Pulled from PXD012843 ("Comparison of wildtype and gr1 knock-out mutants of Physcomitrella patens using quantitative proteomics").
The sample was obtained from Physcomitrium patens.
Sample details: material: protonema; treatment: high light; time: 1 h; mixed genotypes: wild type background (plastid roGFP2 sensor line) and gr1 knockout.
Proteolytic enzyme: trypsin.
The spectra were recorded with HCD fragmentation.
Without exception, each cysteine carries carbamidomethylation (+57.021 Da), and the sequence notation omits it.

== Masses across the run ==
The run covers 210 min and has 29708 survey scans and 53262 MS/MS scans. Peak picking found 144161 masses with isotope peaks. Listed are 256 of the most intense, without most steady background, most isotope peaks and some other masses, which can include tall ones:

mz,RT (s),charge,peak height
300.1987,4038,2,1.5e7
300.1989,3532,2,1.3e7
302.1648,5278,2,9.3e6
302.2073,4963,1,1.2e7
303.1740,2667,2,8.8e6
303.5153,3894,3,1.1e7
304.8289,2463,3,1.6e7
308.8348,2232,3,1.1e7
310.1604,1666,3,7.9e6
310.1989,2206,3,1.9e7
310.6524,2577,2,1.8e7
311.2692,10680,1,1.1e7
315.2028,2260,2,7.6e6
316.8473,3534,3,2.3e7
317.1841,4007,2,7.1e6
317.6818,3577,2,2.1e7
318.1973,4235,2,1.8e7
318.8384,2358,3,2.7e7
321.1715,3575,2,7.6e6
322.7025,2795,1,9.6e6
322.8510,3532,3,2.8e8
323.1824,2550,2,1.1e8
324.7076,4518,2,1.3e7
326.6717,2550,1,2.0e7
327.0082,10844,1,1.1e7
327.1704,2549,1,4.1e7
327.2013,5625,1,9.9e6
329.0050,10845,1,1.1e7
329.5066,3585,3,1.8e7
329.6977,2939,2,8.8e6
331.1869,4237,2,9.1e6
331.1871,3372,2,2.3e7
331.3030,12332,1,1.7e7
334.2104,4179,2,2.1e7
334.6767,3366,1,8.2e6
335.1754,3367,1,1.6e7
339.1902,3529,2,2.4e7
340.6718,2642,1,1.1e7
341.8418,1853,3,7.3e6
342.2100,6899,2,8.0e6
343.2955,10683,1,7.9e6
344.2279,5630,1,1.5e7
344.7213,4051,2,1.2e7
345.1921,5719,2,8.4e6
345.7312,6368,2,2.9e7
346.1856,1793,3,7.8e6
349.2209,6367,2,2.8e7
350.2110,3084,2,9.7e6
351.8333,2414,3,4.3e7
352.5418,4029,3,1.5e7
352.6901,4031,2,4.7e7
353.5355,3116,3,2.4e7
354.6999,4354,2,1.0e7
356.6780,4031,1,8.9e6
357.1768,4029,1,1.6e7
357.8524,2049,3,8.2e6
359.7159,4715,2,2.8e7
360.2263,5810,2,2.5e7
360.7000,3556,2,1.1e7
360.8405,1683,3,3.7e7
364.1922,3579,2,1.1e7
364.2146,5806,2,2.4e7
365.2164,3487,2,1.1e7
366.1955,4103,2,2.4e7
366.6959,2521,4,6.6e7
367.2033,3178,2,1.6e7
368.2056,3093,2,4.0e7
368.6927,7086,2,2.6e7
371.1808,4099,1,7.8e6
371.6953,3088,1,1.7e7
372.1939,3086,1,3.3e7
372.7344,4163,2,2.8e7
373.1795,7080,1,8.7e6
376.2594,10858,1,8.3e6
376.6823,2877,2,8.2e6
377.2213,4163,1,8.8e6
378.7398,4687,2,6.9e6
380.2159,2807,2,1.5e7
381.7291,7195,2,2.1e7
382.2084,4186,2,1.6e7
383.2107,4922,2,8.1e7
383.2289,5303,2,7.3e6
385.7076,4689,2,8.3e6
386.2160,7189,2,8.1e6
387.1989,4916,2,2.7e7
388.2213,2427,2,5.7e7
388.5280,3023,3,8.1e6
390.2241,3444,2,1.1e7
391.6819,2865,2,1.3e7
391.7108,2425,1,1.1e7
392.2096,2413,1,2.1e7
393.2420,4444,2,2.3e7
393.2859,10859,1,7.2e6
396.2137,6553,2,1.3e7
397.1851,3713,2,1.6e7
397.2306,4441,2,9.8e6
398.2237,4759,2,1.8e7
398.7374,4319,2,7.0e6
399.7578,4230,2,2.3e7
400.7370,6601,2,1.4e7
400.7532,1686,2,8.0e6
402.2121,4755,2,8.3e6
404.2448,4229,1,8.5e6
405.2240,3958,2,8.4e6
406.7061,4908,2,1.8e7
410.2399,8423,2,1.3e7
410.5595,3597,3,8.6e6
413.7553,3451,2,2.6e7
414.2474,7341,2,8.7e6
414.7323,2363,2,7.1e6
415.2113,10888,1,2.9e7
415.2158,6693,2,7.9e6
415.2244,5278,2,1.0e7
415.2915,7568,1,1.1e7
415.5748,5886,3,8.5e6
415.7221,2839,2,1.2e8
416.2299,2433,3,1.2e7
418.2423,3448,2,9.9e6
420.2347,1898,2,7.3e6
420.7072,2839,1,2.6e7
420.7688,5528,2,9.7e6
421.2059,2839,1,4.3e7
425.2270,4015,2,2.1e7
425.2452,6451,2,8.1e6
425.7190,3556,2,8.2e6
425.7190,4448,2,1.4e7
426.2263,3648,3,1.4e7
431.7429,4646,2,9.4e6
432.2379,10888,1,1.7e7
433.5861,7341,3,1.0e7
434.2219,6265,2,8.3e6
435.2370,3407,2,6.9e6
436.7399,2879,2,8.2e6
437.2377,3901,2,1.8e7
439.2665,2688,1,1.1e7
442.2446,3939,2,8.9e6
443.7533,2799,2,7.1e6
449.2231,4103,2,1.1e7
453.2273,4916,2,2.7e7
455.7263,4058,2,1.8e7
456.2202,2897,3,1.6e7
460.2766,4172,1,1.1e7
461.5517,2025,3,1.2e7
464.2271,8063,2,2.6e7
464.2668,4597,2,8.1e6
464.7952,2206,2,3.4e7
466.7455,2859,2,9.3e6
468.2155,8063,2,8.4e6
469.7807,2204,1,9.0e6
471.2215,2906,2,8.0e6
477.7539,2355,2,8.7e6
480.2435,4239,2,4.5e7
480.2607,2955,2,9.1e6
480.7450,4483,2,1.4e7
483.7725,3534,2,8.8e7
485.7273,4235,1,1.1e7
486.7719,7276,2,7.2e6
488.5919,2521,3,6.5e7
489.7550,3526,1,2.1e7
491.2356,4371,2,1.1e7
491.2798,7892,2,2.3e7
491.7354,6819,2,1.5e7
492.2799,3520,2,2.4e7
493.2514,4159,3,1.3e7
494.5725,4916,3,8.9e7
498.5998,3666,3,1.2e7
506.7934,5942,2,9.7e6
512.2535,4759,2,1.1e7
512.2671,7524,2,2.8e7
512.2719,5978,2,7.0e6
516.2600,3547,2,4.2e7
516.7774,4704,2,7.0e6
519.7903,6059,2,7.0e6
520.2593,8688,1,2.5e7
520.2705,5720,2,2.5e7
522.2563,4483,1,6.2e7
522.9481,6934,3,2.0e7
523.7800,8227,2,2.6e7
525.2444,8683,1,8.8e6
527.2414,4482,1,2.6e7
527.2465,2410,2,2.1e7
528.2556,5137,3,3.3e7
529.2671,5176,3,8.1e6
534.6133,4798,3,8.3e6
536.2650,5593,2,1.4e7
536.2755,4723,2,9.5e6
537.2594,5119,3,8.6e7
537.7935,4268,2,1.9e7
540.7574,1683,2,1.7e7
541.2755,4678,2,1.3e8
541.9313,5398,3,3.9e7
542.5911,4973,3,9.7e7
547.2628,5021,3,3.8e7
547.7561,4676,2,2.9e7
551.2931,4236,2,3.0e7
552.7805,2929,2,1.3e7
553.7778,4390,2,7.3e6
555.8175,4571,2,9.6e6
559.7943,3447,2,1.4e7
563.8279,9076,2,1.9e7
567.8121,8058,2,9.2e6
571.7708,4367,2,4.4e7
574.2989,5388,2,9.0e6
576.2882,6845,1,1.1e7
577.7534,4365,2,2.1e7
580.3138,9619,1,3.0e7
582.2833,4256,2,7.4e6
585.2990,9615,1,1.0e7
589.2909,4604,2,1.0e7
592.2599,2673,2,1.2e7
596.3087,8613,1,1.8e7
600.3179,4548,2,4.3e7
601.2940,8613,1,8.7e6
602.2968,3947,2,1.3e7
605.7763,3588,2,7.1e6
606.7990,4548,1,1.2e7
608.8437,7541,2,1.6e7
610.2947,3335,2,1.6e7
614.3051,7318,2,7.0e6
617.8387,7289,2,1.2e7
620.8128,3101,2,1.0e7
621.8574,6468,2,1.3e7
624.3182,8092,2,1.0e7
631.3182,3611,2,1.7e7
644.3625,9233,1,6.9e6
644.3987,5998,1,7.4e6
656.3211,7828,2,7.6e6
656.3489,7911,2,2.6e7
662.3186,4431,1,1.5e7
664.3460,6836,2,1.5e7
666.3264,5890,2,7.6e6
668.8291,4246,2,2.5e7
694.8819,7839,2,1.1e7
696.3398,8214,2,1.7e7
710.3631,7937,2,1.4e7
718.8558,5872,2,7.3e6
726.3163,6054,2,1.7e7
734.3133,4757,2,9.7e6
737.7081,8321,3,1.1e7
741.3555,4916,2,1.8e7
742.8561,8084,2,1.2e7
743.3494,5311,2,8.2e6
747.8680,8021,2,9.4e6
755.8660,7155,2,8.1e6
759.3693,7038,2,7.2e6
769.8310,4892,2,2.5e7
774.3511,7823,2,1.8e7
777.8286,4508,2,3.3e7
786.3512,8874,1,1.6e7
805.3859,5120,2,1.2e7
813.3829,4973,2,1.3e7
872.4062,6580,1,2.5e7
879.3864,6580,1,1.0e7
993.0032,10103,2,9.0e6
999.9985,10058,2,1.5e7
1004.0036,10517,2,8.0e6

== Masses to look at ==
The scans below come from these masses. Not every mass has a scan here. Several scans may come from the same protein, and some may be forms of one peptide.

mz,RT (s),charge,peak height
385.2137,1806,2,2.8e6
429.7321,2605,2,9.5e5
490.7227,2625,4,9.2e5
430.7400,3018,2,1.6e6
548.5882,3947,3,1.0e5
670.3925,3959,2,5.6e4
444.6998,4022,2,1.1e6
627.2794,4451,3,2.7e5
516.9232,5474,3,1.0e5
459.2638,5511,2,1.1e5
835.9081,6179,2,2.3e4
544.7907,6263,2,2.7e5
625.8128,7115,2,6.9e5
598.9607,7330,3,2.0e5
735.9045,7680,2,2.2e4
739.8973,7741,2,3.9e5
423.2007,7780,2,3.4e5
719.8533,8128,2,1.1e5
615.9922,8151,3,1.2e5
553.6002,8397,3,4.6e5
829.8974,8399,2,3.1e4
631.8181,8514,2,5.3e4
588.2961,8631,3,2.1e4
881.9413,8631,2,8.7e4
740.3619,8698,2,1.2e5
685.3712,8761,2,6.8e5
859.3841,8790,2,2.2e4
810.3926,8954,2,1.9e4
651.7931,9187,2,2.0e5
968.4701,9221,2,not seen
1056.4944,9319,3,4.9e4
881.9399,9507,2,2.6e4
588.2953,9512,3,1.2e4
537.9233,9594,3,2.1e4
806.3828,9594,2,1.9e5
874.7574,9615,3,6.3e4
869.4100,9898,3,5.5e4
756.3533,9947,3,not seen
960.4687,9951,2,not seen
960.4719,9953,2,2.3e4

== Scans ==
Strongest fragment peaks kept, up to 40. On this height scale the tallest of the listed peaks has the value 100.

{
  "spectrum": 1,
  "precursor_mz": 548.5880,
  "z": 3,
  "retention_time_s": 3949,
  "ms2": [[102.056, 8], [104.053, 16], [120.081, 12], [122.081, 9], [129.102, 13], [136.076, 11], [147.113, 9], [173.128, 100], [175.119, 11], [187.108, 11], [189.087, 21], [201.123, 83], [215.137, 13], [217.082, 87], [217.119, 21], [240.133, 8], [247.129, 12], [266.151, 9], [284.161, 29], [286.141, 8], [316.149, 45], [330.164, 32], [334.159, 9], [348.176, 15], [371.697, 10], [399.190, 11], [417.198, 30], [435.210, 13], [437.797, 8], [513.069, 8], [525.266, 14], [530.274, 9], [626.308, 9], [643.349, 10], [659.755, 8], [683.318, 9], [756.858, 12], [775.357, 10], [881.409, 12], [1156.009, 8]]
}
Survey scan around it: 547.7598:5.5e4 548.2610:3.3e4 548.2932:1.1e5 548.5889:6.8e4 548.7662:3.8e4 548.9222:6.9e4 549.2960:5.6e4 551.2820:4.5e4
Proposed sequence: MFRPADGNETSGAYK
Match confidence: highly likely
Other possibilities: none
Assignments:
102.056  imm(E)
104.053  imm(M)
120.081  imm(F)
129.102  y1-H2O
136.076  imm(Y)
147.113  y1
435.210  b3
525.266  y5
626.308  y6
683.318  y13(2+)
756.858  y14(2+)
775.357  b7

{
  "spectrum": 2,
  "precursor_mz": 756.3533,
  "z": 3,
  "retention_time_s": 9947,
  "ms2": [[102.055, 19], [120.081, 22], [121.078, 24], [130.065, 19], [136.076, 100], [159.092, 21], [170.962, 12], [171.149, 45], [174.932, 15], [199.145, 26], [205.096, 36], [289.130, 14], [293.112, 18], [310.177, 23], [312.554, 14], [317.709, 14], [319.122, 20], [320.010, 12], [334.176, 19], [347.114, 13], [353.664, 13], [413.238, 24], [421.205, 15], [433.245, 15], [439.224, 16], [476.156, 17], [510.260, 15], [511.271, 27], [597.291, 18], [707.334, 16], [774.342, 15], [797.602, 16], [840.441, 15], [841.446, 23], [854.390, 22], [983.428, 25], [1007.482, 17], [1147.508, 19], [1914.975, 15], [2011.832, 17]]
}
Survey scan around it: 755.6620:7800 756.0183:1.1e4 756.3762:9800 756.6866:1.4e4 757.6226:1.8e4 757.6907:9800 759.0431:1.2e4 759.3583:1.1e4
Proposed sequence: VVSFVCWELYEEQSAEYK isolated at M+1
Match confidence: almost certain
Other possibilities: none
Assignments:
102.055  imm(E)
120.081  imm(F)
136.076  imm(Y)
159.092  imm(W)
171.149  a2
199.145  b2
293.112  internal YE
310.177  y2
334.176  internal VSF
421.205  y3-H2O
433.245  b4
439.224  y3
510.260  y4
597.291  y5
707.334  y6-H2O
854.390  y7
983.428  y8
1007.482  b8

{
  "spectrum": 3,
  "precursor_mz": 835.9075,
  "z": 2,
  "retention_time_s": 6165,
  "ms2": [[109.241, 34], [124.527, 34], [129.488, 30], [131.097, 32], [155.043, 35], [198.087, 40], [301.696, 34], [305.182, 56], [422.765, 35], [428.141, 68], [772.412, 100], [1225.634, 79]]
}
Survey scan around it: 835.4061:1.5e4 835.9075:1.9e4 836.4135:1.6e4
Proposed sequence: QSDNPLNEPQEIASK isolated at M+1
Match confidence: about even
Other possibilities: none
Assignments:
198.087  b2-H2O
305.182  y3
428.141  b4-NH3
772.412  y7
1225.634  y11

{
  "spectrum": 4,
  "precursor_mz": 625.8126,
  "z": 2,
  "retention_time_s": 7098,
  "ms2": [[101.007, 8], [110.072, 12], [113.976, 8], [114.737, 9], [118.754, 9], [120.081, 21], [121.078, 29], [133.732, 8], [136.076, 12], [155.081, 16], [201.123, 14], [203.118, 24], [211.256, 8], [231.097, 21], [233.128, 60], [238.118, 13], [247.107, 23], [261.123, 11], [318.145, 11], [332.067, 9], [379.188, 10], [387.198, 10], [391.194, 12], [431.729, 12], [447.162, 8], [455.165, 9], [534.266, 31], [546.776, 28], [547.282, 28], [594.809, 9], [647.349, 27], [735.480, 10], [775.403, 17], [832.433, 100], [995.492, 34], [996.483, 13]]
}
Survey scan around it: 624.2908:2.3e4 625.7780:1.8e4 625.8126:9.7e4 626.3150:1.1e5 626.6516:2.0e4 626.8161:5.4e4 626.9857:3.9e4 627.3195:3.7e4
Proposed sequence: TGPYGQIFRPD
Match confidence: almost certain
Other possibilities: none
Assignments:
120.081  imm(F)
136.076  imm(Y)
155.081  internal GP
231.097  y2
233.128  internal PY-CO
238.118  b3-H2O
261.123  internal PY
318.145  internal GPY
387.198  y3
534.266  y4
546.776  y9(2+)
547.282  y9(2+) M+1
647.349  y5
775.403  y6
832.433  y7
995.492  y8

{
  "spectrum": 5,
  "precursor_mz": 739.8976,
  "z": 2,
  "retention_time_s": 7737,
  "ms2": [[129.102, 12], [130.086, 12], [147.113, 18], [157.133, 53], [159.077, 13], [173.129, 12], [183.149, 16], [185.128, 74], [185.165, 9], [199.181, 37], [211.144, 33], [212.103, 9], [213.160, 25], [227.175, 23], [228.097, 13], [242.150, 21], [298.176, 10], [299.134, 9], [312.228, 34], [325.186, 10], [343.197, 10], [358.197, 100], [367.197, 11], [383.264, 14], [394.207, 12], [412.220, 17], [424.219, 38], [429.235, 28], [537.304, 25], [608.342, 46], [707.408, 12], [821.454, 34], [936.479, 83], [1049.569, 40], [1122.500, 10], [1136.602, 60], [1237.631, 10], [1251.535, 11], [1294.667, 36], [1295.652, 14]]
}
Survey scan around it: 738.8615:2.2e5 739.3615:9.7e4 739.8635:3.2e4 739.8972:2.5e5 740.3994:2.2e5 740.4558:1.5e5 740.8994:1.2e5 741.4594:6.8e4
Proposed sequence: LAGTSIDNVALGGYK
Match confidence: almost certain
Other possibilities: none
Assignments:
129.102  y1-H2O
130.086  y1-NH3
147.113  y1
157.133  a2
159.077  internal GT
185.128  b2
242.150  b3
325.186  b4-H2O
343.197  b4
367.197  y3
412.220  b5-H2O
424.219  y4
537.304  y5
608.342  y6
707.408  y7
821.454  y8
936.479  y9
1049.569  y10
1136.602  y11
1237.631  y12
1294.667  y13

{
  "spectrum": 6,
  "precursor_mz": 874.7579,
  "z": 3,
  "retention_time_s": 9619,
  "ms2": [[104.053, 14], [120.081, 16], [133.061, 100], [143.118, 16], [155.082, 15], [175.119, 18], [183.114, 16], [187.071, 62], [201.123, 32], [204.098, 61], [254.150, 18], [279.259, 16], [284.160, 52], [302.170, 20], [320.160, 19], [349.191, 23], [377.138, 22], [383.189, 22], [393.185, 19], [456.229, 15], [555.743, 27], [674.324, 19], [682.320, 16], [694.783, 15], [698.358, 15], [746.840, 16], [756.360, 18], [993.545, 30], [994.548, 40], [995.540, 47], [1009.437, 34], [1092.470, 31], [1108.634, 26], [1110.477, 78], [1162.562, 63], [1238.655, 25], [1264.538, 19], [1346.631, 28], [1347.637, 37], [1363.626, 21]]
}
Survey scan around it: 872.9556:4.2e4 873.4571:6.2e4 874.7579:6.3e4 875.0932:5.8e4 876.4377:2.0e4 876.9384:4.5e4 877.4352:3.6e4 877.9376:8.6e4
Proposed sequence: TPGHPENFETPGVEVTTGPLGMGIAN
Match confidence: highly likely
Other possibilities: none
Assignments:
104.053  imm(M)
120.081  imm(F)
133.061  y1
155.082  internal PG
183.114  internal VT-H2O
187.071  y2-NH3
201.123  internal VT
204.098  y2
254.150  internal PGV
284.160  internal VTT-H2O
302.170  internal VTT
383.189  internal PGVE
393.185  b4
456.229  internal PLGMG
555.743  b10(2+)
682.320  b13(2+)
746.840  b14(2+)
1009.437  b9
1092.470  b10-H2O
1110.477  b10
1264.538  b12
1363.626  b13

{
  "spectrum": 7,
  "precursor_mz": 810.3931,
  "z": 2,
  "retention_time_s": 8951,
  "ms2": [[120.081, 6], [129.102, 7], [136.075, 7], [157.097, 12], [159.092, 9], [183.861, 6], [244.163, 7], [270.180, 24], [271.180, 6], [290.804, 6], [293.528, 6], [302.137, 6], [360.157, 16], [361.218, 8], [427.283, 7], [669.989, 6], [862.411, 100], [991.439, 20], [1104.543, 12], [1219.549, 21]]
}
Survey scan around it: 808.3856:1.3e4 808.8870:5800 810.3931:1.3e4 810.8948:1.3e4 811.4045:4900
Proposed sequence: GVLMDLEPGTMDSVR
Match confidence: almost certain
Other possibilities: none
Assignments:
129.102  a2
157.097  b2
270.180  b3
360.157  internal LMD
361.218  y3
862.411  y8
991.439  y9
1104.543  y10
1219.549  y11

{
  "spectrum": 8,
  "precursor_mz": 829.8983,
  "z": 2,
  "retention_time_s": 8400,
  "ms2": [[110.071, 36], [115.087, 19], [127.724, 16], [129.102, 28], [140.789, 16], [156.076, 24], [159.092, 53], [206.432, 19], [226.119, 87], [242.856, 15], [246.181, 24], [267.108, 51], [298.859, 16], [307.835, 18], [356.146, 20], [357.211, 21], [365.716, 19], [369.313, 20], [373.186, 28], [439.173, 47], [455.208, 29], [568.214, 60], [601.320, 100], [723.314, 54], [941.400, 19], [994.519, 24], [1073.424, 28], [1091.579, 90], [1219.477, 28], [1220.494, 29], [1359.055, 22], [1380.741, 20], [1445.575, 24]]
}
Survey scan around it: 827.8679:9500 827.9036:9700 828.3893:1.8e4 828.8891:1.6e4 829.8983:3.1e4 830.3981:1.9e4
Proposed sequence: WDHEPFFVPEEVK
Match confidence: highly likely
Other possibilities: none
Assignments:
110.071  imm(H)
129.102  y1-H2O
159.092  imm(W)
246.181  y2
267.108  internal HE
356.146  internal PEE
357.211  y3-H2O
439.173  b3
568.214  b4
601.320  y5
941.400  b7-H2O
994.519  y8
1091.579  y9

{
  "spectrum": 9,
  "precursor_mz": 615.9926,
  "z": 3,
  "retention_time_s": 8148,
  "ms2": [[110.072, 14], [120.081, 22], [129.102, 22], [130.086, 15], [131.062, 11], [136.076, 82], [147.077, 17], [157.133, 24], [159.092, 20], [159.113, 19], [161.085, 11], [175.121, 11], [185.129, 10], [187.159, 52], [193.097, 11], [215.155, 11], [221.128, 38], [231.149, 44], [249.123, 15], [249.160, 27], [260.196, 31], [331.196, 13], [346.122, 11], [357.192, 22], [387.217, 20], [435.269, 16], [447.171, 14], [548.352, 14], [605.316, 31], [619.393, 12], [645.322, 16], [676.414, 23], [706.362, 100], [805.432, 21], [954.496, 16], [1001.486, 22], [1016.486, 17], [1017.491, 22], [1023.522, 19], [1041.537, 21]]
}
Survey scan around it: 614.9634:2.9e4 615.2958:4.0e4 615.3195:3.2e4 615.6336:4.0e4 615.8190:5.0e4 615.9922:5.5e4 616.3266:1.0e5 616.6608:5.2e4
Proposed sequence: ALLHLAGYDSVTTEDLK
Match confidence: almost certain
Other possibilities: none
Assignments:
110.072  imm(H)
129.102  y1-H2O
130.086  y1-NH3
136.076  imm(Y)
157.133  a2
185.129  b2
260.196  y2
346.122  internal TED
435.269  b4
447.171  internal TTED
548.352  b5
605.316  y5
619.393  b6
676.414  b7
706.362  y6
805.432  y7
954.496  b9
1023.522  b10-H2O
1041.537  b10

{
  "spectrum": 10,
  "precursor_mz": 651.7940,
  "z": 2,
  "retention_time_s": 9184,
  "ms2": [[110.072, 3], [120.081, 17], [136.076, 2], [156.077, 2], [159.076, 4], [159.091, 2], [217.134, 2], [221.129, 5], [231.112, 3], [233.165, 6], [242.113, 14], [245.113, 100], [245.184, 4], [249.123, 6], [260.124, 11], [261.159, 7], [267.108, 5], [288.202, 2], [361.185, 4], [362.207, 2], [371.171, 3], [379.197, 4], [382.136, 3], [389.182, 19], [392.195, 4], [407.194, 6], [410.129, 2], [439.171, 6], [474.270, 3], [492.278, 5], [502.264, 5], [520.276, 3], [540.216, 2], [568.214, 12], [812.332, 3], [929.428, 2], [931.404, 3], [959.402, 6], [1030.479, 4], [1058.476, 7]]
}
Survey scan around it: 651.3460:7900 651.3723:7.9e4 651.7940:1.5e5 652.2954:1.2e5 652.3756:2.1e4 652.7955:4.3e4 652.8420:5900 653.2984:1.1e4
Compared with scan 8, this peptide measures about 356.21 Da lighter. Recurring here: that scan's b3 and b4. Shifted by that mass: that scan's y5 to 245.113 (y2 here).
Proposed sequence: WDHEPFFVPE
Match confidence: almost certain
Other possibilities: none
Assignments:
110.072  imm(H)
120.081  imm(F)
159.091  imm(W)
245.113  y2
267.108  internal HE
382.136  internal DHE
392.195  internal PFF
439.171  b3
540.216  a4
568.214  b4
812.332  b6
931.404  a7
959.402  b7
1030.479  a8
1058.476  b8

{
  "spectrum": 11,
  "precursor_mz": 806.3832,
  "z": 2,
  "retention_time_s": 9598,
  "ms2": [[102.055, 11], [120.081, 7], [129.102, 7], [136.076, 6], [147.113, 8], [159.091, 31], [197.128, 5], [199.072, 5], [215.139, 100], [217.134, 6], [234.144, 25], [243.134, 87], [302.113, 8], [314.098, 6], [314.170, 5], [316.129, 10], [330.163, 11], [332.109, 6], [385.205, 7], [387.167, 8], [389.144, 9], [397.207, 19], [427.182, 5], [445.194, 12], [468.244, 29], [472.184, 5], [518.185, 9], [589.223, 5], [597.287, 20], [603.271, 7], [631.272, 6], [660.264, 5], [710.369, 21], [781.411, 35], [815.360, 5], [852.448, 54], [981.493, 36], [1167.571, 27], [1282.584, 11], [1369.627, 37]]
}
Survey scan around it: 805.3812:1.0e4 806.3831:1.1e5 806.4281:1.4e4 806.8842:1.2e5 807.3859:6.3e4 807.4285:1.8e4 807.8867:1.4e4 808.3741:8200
Proposed sequence: LESDWEAALEAYSK
Match confidence: almost certain
Other possibilities: none
Assignments:
102.055  imm(E)
129.102  y1-H2O
136.076  imm(Y)
147.113  y1
159.091  imm(W)
215.139  a2
234.144  y2
243.134  b2
302.113  internal DW
314.098  internal ESD-H2O
314.170  internal ALE
316.129  internal WE
330.163  b3
332.109  internal ESD
385.205  internal EAAL
387.167  internal WEA
389.144  internal SDW
397.207  y3
427.182  b4-H2O
445.194  b4
468.244  y4
518.185  internal ESDW
597.287  y5
631.272  b5
710.369  y6
781.411  y7
852.448  y8
981.493  y9
1167.571  y10
1282.584  y11
1369.627  y12

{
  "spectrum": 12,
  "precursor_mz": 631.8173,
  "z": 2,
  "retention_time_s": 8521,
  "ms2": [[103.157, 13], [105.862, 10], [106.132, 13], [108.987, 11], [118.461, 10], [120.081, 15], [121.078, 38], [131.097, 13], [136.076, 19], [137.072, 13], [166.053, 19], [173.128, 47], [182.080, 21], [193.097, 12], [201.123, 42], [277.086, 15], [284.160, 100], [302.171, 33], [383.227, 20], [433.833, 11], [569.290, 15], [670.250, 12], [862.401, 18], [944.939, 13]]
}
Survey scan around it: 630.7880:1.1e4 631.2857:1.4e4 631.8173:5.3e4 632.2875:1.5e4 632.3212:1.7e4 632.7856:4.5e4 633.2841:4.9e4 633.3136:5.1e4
Proposed sequence: SLTVPELTQQM[Oxidation]
Match confidence: more likely than not
Other possibilities: none
Assignments:
166.053  y1
173.128  a2
201.123  b2
277.086  y2-NH3
284.160  b3-H2O
302.171  b3
383.227  b4-H2O
569.290  internal PELTQ
862.401  y7

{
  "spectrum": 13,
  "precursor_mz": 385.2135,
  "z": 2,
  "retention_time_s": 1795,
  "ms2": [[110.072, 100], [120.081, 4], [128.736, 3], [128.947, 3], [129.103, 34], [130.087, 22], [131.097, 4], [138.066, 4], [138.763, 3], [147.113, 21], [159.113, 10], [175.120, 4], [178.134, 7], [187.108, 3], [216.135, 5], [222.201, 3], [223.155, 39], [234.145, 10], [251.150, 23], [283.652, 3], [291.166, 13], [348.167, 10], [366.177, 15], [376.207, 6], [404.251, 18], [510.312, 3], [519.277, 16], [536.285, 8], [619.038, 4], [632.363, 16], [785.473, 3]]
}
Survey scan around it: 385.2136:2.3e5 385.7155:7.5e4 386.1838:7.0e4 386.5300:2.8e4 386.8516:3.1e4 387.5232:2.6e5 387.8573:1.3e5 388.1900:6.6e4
Proposed sequence: HIDLGSK
Match confidence: almost certain
Other possibilities: none
Assignments:
110.072  imm(H)
129.103  y1-H2O
130.087  y1-NH3
147.113  y1
216.135  y2-H2O
223.155  a2
234.145  y2
251.150  b2
291.166  y3
348.167  b3-H2O
366.177  b3
376.207  prec-H2O(2+)
404.251  y4
519.277  y5
536.285  b5
632.363  y6

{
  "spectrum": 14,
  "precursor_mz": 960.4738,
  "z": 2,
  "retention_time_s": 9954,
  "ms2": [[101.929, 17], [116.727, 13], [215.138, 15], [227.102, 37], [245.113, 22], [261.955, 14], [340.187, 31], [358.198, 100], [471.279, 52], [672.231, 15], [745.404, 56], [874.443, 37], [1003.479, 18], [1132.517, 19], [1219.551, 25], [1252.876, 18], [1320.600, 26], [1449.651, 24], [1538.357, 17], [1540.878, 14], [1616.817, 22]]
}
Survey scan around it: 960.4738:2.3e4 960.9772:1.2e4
Proposed sequence: [Acetyl]-TTLLETSEEEPTMAVAR
Match confidence: highly likely
Other possibilities: none
Assignments:
215.138  internal TL
227.102  b2-H2O
245.113  b2
340.187  b3-H2O
358.198  b3
471.279  b4
745.404  y7
874.443  y8
1003.479  y9
1132.517  y10
1219.551  y11
1320.600  y12
1449.651  y13

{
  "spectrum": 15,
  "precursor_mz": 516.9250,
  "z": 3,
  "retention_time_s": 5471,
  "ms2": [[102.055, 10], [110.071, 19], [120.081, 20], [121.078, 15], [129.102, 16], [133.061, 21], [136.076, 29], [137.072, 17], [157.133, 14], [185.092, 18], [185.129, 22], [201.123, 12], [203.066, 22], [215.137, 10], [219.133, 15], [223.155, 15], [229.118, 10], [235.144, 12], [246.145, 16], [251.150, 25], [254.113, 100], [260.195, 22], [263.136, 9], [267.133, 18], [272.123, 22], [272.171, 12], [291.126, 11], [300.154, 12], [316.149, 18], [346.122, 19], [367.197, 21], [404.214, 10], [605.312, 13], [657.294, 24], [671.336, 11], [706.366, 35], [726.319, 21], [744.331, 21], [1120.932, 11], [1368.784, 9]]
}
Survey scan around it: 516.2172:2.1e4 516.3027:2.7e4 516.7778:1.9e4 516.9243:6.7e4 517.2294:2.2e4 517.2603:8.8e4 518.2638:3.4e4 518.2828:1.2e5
Against scan 9, this peptide measures about 297.20 Da lighter. Recurring here: scan 9's y2, y5 and y6. Shifted by that mass: scan 9's b5 to 251.150 (b2 here), b9 to 657.294 (b6 here), b10 to 744.331 (b7 here).
Proposed sequence: HLAGYDSVTTEDLK
Match confidence: highly likely
Other possibilities: none
Assignments:
102.055  imm(E)
110.071  imm(H)
129.102  y1-H2O
136.076  imm(Y)
223.155  a2
251.150  b2
260.195  y2
346.122  internal TED
605.312  y5
657.294  b6
706.366  y6
726.319  b7-H2O
744.331  b7

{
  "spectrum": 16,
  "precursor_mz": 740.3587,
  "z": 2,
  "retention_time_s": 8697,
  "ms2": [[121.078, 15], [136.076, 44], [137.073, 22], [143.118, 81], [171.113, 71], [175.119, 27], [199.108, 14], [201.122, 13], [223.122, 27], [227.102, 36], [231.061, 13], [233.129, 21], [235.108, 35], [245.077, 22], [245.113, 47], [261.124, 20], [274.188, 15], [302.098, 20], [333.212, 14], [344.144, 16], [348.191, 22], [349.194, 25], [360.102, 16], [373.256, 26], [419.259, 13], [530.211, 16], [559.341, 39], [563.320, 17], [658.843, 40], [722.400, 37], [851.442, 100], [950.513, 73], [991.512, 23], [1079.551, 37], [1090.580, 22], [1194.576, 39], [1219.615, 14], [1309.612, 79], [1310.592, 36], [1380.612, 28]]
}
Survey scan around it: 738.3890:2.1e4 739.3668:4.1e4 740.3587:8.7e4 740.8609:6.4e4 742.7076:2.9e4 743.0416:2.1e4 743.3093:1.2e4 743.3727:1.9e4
Proposed sequence: VADDEVEYWVVR
Match confidence: almost certain
Other possibilities: none
Assignments:
136.076  imm(Y)
143.118  a2
171.113  b2
175.119  y1
231.061  internal DD
245.077  internal DE
274.188  y2
302.098  internal ADD
344.144  internal DEV
360.102  internal DDE
373.256  y3
530.211  b5
559.341  y4
722.400  y5
851.442  y6
950.513  y7
1079.551  y8
1194.576  y9
1309.612  y10

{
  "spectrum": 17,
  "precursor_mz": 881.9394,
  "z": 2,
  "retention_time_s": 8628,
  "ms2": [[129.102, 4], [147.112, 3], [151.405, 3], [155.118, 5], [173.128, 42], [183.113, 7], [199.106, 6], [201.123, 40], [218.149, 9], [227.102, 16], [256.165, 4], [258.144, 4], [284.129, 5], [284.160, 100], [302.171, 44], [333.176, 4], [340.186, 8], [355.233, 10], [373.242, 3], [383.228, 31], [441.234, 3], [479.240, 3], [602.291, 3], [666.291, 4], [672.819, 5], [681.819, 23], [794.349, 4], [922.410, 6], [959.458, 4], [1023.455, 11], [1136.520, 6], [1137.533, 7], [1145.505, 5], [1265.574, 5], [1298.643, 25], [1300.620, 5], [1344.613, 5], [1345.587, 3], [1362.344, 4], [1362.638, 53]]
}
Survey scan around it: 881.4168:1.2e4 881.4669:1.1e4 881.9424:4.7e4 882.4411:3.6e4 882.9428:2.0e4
Proposed sequence: SLTVPELTQQM[Oxidation]WDAK
Match confidence: almost certain
Other possibilities: none
Assignments:
129.102  y1-H2O
147.112  y1
173.128  a2
183.113  b2-H2O
199.106  internal PE-CO
201.123  b2
218.149  y2
227.102  internal PE
284.160  b3-H2O
302.171  b3
333.176  y3
340.186  internal PEL
383.228  b4-H2O
441.234  internal PELT
602.291  y5-CH4SO
666.291  y5
672.819  y11-H2O(2+)
681.819  y11(2+)
794.349  y6
922.410  y7
959.458  y8-CH4SO
1023.455  y8
1265.574  y10
1298.643  y11-CH4SO
1344.613  y11-H2O
1362.638  y11

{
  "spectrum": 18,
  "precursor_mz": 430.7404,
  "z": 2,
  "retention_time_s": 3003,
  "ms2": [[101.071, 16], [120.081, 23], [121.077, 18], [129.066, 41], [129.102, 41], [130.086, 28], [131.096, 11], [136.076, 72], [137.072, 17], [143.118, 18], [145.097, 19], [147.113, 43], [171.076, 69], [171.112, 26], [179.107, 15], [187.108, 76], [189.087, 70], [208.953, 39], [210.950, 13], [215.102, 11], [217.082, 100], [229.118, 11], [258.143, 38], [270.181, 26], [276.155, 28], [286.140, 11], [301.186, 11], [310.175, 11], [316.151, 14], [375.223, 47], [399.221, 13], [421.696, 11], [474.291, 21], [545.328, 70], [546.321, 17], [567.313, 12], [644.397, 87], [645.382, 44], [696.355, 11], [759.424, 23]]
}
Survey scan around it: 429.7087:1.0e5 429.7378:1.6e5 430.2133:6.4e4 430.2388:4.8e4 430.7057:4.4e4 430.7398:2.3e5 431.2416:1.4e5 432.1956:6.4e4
Proposed sequence: TDVAVVEK
Match confidence: almost certain
Other possibilities: none
Assignments:
129.102  y1-H2O
130.086  y1-NH3
143.118  internal VA-CO
147.113  y1
171.112  internal VA
187.108  internal DV-CO
189.087  a2
215.102  internal DV
217.082  b2
229.118  internal VE
258.143  y2-H2O
270.181  internal VAV
276.155  y2
286.140  internal DVA
316.151  b3
375.223  y3
399.221  internal AVVE
474.291  y4
545.328  y5
567.313  b6-H2O
644.397  y6
696.355  b7-H2O
759.424  y7

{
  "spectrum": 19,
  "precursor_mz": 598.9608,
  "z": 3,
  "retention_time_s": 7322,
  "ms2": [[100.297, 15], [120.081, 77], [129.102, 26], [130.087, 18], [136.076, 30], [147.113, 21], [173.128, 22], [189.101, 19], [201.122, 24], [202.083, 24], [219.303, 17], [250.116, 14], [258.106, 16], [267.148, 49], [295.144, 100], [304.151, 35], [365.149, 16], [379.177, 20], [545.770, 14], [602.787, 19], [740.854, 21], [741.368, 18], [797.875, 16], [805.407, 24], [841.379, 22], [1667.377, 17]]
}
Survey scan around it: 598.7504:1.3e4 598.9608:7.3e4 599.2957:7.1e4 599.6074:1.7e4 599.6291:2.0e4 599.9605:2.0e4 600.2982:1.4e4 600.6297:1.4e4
Proposed sequence: LSNYLDFHGADSNTLK
Match confidence: highly likely
Other possibilities: none
Assignments:
120.081  imm(F)
129.102  y1-H2O
130.087  y1-NH3
136.076  imm(Y)
147.113  y1
173.128  a2
201.122  b2
202.083  internal SN
602.787  y11(2+)
740.854  y13(2+)
797.875  y14(2+)
805.407  y8
841.379  y15(2+)

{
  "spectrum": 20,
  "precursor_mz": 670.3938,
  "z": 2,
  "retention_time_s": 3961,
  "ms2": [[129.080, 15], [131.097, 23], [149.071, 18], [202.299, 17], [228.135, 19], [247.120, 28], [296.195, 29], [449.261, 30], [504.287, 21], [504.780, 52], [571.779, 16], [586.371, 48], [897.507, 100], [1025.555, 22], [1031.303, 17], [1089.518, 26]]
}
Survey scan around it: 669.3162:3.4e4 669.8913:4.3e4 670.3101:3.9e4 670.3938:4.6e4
Proposed sequence: LTVQPVDKPVSR isolated at M+1
Match confidence: more likely than not
Other possibilities: none
Assignments:
228.135  internal VQ
296.195  b3-H2O
449.261  y8(2+)
504.287  y9-H2O(2+)
504.780  y9-NH3(2+)
586.371  y5
897.507  y8
1025.555  y9

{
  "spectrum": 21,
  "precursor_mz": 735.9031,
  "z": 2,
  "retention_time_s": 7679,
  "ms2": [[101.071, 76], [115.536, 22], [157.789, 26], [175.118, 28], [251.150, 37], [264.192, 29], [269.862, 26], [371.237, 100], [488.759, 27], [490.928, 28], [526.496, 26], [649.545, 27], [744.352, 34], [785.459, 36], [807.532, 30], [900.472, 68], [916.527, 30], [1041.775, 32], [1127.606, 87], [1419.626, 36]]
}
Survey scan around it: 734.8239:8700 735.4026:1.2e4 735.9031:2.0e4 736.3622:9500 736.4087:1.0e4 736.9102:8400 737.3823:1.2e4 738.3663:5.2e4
Proposed sequence: ITQGGLDSDVIPVR isolated at M+1
Match confidence: highly likely
Other possibilities: none
Assignments:
101.071  imm(Q)
175.118  y1
371.237  y3
900.472  y8
1127.606  y11

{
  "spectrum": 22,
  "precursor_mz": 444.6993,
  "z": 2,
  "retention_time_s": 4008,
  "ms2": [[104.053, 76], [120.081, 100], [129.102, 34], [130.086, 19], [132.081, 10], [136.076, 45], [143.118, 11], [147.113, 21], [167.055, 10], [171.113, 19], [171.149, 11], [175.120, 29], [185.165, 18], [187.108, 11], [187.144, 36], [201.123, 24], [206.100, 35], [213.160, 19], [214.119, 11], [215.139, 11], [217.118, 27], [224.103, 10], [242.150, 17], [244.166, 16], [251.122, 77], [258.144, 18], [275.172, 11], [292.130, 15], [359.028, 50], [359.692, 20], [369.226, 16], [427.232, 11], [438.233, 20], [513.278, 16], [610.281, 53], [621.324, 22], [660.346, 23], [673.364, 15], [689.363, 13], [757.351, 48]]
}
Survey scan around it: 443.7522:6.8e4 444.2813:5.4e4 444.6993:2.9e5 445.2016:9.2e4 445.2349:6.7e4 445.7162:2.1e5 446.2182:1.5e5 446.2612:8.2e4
Proposed sequence: MFGDYQK
Match confidence: almost certain
Other possibilities: none
Assignments:
104.053  imm(M)
120.081  imm(F)
129.102  y1-H2O
130.086  y1-NH3
136.076  imm(Y)
147.113  y1
251.122  a2
258.144  y2-NH3
275.172  y2
292.130  internal YQ
438.233  y3
610.281  y5
757.351  y6

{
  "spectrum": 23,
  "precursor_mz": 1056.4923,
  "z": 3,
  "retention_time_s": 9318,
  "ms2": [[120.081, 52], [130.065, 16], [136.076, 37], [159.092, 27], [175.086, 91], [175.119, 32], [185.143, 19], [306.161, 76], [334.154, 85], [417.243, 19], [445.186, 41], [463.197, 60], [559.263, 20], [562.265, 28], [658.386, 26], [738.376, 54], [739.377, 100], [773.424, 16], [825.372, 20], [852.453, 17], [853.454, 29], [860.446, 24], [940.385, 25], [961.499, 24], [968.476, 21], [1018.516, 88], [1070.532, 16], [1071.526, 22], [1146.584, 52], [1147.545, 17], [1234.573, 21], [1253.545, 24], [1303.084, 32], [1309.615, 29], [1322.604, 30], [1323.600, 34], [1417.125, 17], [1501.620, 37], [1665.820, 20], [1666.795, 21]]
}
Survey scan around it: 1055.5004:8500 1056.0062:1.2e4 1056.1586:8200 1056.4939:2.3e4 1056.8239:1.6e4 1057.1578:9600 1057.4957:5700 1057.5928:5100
Proposed sequence: FWEVVCEEHGIDPTGTYQGTSDLQLER isolated at M+1
Match confidence: highly likely
Other possibilities: none
Assignments:
120.081  imm(F)
136.076  imm(Y)
159.092  imm(W)
175.119  y1
306.161  a2
334.154  b2
417.243  y3
445.186  b3-H2O
463.197  b3
562.265  b4
658.386  y5
773.424  y6
860.446  y7
961.499  y8
1018.516  y9
1146.584  y10
1253.545  y22(2+)
1303.084  y23(2+)
1309.615  y11
1417.125  y25(2+)
1501.620  b12
1665.820  y15

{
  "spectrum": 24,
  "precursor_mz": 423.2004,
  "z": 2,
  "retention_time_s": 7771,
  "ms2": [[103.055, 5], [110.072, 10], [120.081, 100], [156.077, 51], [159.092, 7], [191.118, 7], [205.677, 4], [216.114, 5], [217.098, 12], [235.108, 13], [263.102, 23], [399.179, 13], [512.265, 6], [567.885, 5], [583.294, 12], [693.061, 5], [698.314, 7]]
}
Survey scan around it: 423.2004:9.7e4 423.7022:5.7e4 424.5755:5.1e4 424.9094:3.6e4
Proposed sequence: FDALGWH
Match confidence: almost certain
Other possibilities: none
Assignments:
110.072  imm(H)
120.081  imm(F)
156.077  y1
159.092  imm(W)
235.108  a2
263.102  b2
399.179  y3
512.265  y4
583.294  y5
698.314  y6

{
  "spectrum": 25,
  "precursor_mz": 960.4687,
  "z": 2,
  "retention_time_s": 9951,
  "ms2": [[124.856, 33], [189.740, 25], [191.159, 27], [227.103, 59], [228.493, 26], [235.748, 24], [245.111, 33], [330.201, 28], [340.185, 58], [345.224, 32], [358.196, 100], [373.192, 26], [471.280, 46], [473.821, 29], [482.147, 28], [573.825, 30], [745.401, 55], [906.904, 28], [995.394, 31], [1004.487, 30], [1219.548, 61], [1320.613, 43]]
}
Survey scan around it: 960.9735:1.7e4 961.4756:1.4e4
The same precursor as scan 14 and at about the same time. Recurring here: scan 14's b2, b3, b4, y7, y11 and y12.
Proposed sequence: [Acetyl]-TTLLETSEEEPTMAVAR
Match confidence: highly likely
Other possibilities: none
Assignments:
227.103  b2-H2O
245.111  b2
330.201  a3
340.185  b3-H2O
345.224  y3
358.196  b3
373.192  internal MAVA
471.280  b4
745.401  y7
1219.548  y11
1320.613  y12

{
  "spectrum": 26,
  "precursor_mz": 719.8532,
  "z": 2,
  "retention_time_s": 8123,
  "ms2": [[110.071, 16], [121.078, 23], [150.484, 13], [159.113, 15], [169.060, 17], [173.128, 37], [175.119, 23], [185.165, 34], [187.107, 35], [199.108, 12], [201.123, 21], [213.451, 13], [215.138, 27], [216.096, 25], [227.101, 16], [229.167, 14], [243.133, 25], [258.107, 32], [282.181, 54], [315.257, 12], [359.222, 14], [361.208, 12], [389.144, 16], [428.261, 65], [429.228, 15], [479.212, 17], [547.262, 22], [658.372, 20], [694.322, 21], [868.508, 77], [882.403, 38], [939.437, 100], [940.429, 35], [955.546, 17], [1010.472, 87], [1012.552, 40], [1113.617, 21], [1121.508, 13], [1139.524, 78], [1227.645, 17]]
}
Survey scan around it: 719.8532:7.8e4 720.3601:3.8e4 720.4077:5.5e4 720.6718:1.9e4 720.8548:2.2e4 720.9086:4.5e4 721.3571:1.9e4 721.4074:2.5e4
Proposed sequence: VSIEAGSTFGWER
Match confidence: almost certain
Other possibilities: none
Assignments:
159.113  a2
173.128  internal SI-CO
175.119  y1
187.107  b2
201.123  internal SI
215.138  internal IE-CO
216.096  internal AGS
243.133  internal IE
258.107  internal EAG
282.181  b3-H2O
429.228  b4
547.262  y4
694.322  y5
882.403  y7
939.437  y8
1010.472  y9
1121.508  y10-H2O
1139.524  y10
Likely interfering peptide: VLNTGSPIMVPVGR, charge 2, m/z 720.41; its peaks: y4 428.261, y6 658.372, y8 868.508, y9 955.546, b10 1012.552, y12 1227.645

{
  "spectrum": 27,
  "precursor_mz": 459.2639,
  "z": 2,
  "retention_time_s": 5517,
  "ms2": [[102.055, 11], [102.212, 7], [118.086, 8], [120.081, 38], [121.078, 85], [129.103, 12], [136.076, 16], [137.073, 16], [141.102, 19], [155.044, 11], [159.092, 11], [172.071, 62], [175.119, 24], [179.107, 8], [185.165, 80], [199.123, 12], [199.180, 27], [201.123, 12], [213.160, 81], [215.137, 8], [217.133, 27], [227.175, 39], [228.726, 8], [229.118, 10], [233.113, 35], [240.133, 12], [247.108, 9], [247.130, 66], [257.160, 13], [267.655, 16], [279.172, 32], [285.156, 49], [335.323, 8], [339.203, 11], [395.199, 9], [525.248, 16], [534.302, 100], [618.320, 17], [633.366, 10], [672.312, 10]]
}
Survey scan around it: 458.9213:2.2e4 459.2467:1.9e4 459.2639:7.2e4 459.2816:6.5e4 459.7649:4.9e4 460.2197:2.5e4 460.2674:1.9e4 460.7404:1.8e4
Proposed sequence: GNLVPVYR
Match confidence: about even
Other possibilities: none
Assignments:
136.076  imm(Y)
155.044  b2-NH3
172.071  b2
175.119  y1
257.160  a3
267.655  y4(2+)
285.156  b3
534.302  y4
633.366  y5

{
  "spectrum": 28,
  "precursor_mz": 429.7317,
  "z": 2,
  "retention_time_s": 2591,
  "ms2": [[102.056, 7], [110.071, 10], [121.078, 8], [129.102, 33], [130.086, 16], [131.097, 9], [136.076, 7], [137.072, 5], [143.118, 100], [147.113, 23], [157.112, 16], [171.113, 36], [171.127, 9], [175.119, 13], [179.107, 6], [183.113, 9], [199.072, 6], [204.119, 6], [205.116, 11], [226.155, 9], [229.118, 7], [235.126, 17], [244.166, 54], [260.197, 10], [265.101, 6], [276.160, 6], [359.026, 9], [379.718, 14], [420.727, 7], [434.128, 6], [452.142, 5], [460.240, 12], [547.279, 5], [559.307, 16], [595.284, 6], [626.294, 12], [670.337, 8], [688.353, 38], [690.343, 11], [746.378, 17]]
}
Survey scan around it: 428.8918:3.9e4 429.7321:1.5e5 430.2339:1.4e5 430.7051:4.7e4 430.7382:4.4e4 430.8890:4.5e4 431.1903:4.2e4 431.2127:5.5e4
Proposed sequence: AVEVSEPK
Match confidence: almost certain
Other possibilities: none
Assignments:
102.056  imm(E)
129.102  y1-H2O
130.086  y1-NH3
143.118  a2
147.113  y1
171.113  b2
226.155  y2-H2O
229.118  internal VE
244.166  y2
420.727  prec-H2O(2+)
460.240  y4
559.307  y5
670.337  y6-H2O
688.353  y6

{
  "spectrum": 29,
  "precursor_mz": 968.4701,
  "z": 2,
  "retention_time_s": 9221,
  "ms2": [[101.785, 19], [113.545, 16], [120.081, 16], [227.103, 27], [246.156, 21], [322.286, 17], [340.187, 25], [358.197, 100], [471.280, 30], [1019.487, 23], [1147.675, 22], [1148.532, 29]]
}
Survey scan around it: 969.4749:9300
Compared with scan 14, the neutral mass is about 15.99 Da heavier. The peaks in common include scan 14's b3 and b4. Moved by the same mass: that scan's y9 to 1019.487, y10 to 1148.532.
Proposed sequence: [Acetyl]-TTLLETSEEEPTM[Oxidation]AVAR
Match confidence: highly likely
Other possibilities: none
Assignments:
227.103  b2-H2O
246.156  y2
340.187  b3-H2O
358.197  b3
471.280  b4
1019.487  y9
1148.532  y10

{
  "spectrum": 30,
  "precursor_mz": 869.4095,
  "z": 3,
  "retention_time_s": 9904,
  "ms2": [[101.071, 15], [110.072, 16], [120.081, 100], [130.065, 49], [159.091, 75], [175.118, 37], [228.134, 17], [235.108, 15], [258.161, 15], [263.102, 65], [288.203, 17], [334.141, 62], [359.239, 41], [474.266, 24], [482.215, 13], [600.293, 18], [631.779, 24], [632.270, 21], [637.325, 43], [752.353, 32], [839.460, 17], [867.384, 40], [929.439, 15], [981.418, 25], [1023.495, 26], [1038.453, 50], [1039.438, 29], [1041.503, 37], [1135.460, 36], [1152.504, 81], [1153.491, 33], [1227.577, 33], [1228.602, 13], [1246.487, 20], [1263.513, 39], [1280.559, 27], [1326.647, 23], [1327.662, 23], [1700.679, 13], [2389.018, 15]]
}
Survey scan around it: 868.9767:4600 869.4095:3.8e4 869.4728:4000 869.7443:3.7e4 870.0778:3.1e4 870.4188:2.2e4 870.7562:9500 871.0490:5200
Proposed sequence: FDALGWHTIWVQNGNDDYDAIR
Match confidence: almost certain
Other possibilities: none
Assignments:
101.071  imm(Q)
110.072  imm(H)
120.081  imm(F)
159.091  imm(W)
175.118  y1
228.134  internal VQ
235.108  a2
263.102  b2
288.203  y2
334.141  b3
359.239  y3
474.266  y4
482.215  y8-H2O(2+)
631.779  y11-H2O(2+)
632.270  y11-NH3(2+)
637.325  y5
752.353  y6
867.384  y7
981.418  y8
1023.495  b9-H2O
1038.453  y9
1041.503  b9
1135.460  y10-NH3
1152.504  y10
1227.577  b10
1263.513  y11-NH3
1280.559  y11
1326.647  b11

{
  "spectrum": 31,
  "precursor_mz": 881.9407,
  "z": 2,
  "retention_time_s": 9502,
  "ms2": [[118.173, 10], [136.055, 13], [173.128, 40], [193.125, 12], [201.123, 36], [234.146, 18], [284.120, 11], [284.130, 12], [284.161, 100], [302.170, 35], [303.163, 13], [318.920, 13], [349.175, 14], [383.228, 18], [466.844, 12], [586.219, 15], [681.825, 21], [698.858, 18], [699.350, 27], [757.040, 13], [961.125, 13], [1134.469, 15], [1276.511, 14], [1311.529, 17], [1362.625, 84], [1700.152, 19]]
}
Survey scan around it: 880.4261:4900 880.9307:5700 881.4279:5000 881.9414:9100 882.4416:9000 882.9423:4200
Proposed sequence: SLTVPELTQQMWDSK
Match confidence: highly likely
Other possibilities: none
Assignments:
173.128  a2
201.123  b2
234.146  y2
284.161  b3-H2O
302.170  b3
349.175  y3
383.228  b4-H2O
681.825  y11(2+)
1362.625  y11

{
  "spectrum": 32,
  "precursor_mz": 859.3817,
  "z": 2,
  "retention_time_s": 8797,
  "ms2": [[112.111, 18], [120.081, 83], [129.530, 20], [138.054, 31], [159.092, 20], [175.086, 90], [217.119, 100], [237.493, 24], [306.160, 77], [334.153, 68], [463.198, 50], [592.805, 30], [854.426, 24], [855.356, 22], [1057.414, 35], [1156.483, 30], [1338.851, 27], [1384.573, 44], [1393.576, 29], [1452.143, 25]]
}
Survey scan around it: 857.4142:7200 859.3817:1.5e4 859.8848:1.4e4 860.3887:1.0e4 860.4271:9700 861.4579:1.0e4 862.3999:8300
Proposed sequence: FWEVVCEEHGIDPT
Match confidence: highly likely
Other possibilities: none
Assignments:
120.081  imm(F)
159.092  imm(W)
217.119  y2
306.160  a2
334.153  b2
463.198  b3
1057.414  y9
1156.483  y10

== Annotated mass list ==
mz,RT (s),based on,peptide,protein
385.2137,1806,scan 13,HIDLGSK,transketolase (A0A2K1KHY8)
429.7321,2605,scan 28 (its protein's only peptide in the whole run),AVEVSEPK,Uncharacterized protein (A9SN83) (rests on one peptide)
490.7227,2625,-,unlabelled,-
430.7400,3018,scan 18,TDVAVVEK,transketolase (A0A2K1KHY8)
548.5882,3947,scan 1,MFRPADGNETSGAYK,transketolase (A0A2K1KHY8)
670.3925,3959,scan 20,LTVQPVDKPVSR isolated at M+1 (uncertain),"Eukaryotic translation initiation factor 3 subunit M (A0A2K1JI98), if the peptide is right"
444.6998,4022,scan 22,MFGDYQK,transketolase (A0A2K1KHY8)
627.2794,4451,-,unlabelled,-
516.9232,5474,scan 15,HLAGYDSVTTEDLK,transketolase (A0A2K1KHY8)
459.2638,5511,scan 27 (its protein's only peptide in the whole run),GNLVPVYR (uncertain),"anthranilate synthase (A0A2K1KL88), if the peptide is right (rests on one peptide)"
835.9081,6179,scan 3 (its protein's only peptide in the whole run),QSDNPLNEPQEIASK isolated at M+1 (uncertain),"anthranilate synthase (A0A2K1KL88), if the peptide is right (rests on one peptide)"
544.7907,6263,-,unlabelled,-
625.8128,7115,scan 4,TGPYGQIFRPD,a variant or close relative of Tubulin beta chain (A0A2K1KKE2)
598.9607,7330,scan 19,LSNYLDFHGADSNTLK,Eukaryotic translation initiation factor 3 subunit M (A0A2K1JI98)
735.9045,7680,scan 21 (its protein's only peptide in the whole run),ITQGGLDSDVIPVR isolated at M+1,ABC transporter domain-containing protein (A0A2K1J9X8) (rests on one peptide)
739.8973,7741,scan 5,LAGTSIDNVALGGYK,transketolase (A0A2K1KHY8)
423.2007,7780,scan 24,FDALGWH,transketolase (A0A2K1KHY8)
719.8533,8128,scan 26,VSIEAGSTFGWER,transketolase (A0A2K1KHY8)
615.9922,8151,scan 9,ALLHLAGYDSVTTEDLK,transketolase (A0A2K1KHY8)
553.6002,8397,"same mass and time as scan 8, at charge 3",WDHEPFFVPEEVK,transketolase (A0A2K1KHY8)
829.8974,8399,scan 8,WDHEPFFVPEEVK,transketolase (A0A2K1KHY8)
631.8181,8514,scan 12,SLTVPELTQQM[Oxidation] (uncertain),"Tubulin beta chain (A0A2K1KKE2), if the peptide is right"
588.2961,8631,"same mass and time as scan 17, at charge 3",SLTVPELTQQM[Oxidation]WDAK,Tubulin beta chain (A0A2K1KKE2)
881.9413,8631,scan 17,SLTVPELTQQM[Oxidation]WDAK,Tubulin beta chain (A0A2K1KKE2)
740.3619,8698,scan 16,VADDEVEYWVVR,Eukaryotic translation initiation factor 3 subunit M (A0A2K1JI98)
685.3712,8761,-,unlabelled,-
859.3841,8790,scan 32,FWEVVCEEHGIDPT,Tubulin beta chain (A0A2K1KKE2)
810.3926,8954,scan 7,GVLMDLEPGTMDSVR,a variant or close relative of Tubulin beta chain (A0A2K1KKE2)
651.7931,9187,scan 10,WDHEPFFVPE,transketolase (A0A2K1KHY8)
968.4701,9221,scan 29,[Acetyl]-TTLLETSEEEPTM[Oxidation]AVAR,Eukaryotic translation initiation factor 3 subunit M (A0A2K1JI98)
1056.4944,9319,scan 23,FWEVVCEEHGIDPTGTYQGTSDLQLER isolated at M+1,-
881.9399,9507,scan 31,SLTVPELTQQMWDSK,a variant or close relative of Tubulin beta chain (A0A2K1KKE2)
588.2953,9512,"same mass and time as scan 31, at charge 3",SLTVPELTQQMWDSK,a variant or close relative of Tubulin beta chain (A0A2K1KKE2)
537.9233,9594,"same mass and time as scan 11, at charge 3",LESDWEAALEAYSK,transketolase (A0A2K1KHY8)
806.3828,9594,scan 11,LESDWEAALEAYSK,transketolase (A0A2K1KHY8)
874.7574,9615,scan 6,TPGHPENFETPGVEVTTGPLGMGIAN,transketolase (A0A2K1KHY8)
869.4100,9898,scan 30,FDALGWHTIWVQNGNDDYDAIR,transketolase (A0A2K1KHY8)
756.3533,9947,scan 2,VVSFVCWELYEEQSAEYK isolated at M+1,transketolase (A0A2K1KHY8)
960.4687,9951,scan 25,[Acetyl]-TTLLETSEEEPTMAVAR,Eukaryotic translation initiation factor 3 subunit M (A0A2K1JI98)
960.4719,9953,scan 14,[Acetyl]-TTLLETSEEEPTMAVAR,Eukaryotic translation initiation factor 3 subunit M (A0A2K1JI98)

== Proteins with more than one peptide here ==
- Scans 1, 2, 5, 6, 8, 9, 10, 11, 13, 15, 18, 22, 24, 26 and 30: 15 peptides of transketolase (LOC112282252, A0A2K1KHY8). These scans cover residues 84-91, 158-174, 183-208, 291-312, 366-378, 384-404, 476-482, 576-590, 612-626, 666-683 and 695-707 of its 751 residues.
- Scans 4, 7, 17, 31 and 32: 5 peptides of Tubulin beta chain (LOC112282599, A0A2K1KKE2) or of its close relatives. Scan 12 may belong here too.
- Scans 14, 16, 19, 25 and 29: 3 peptides of Eukaryotic translation initiation factor 3 subunit M (LOC112291821, A0A2K1JI98). These scans cover residues 2-18, 282-297 and 337-348 of its 418 residues. Scan 20 may belong here too.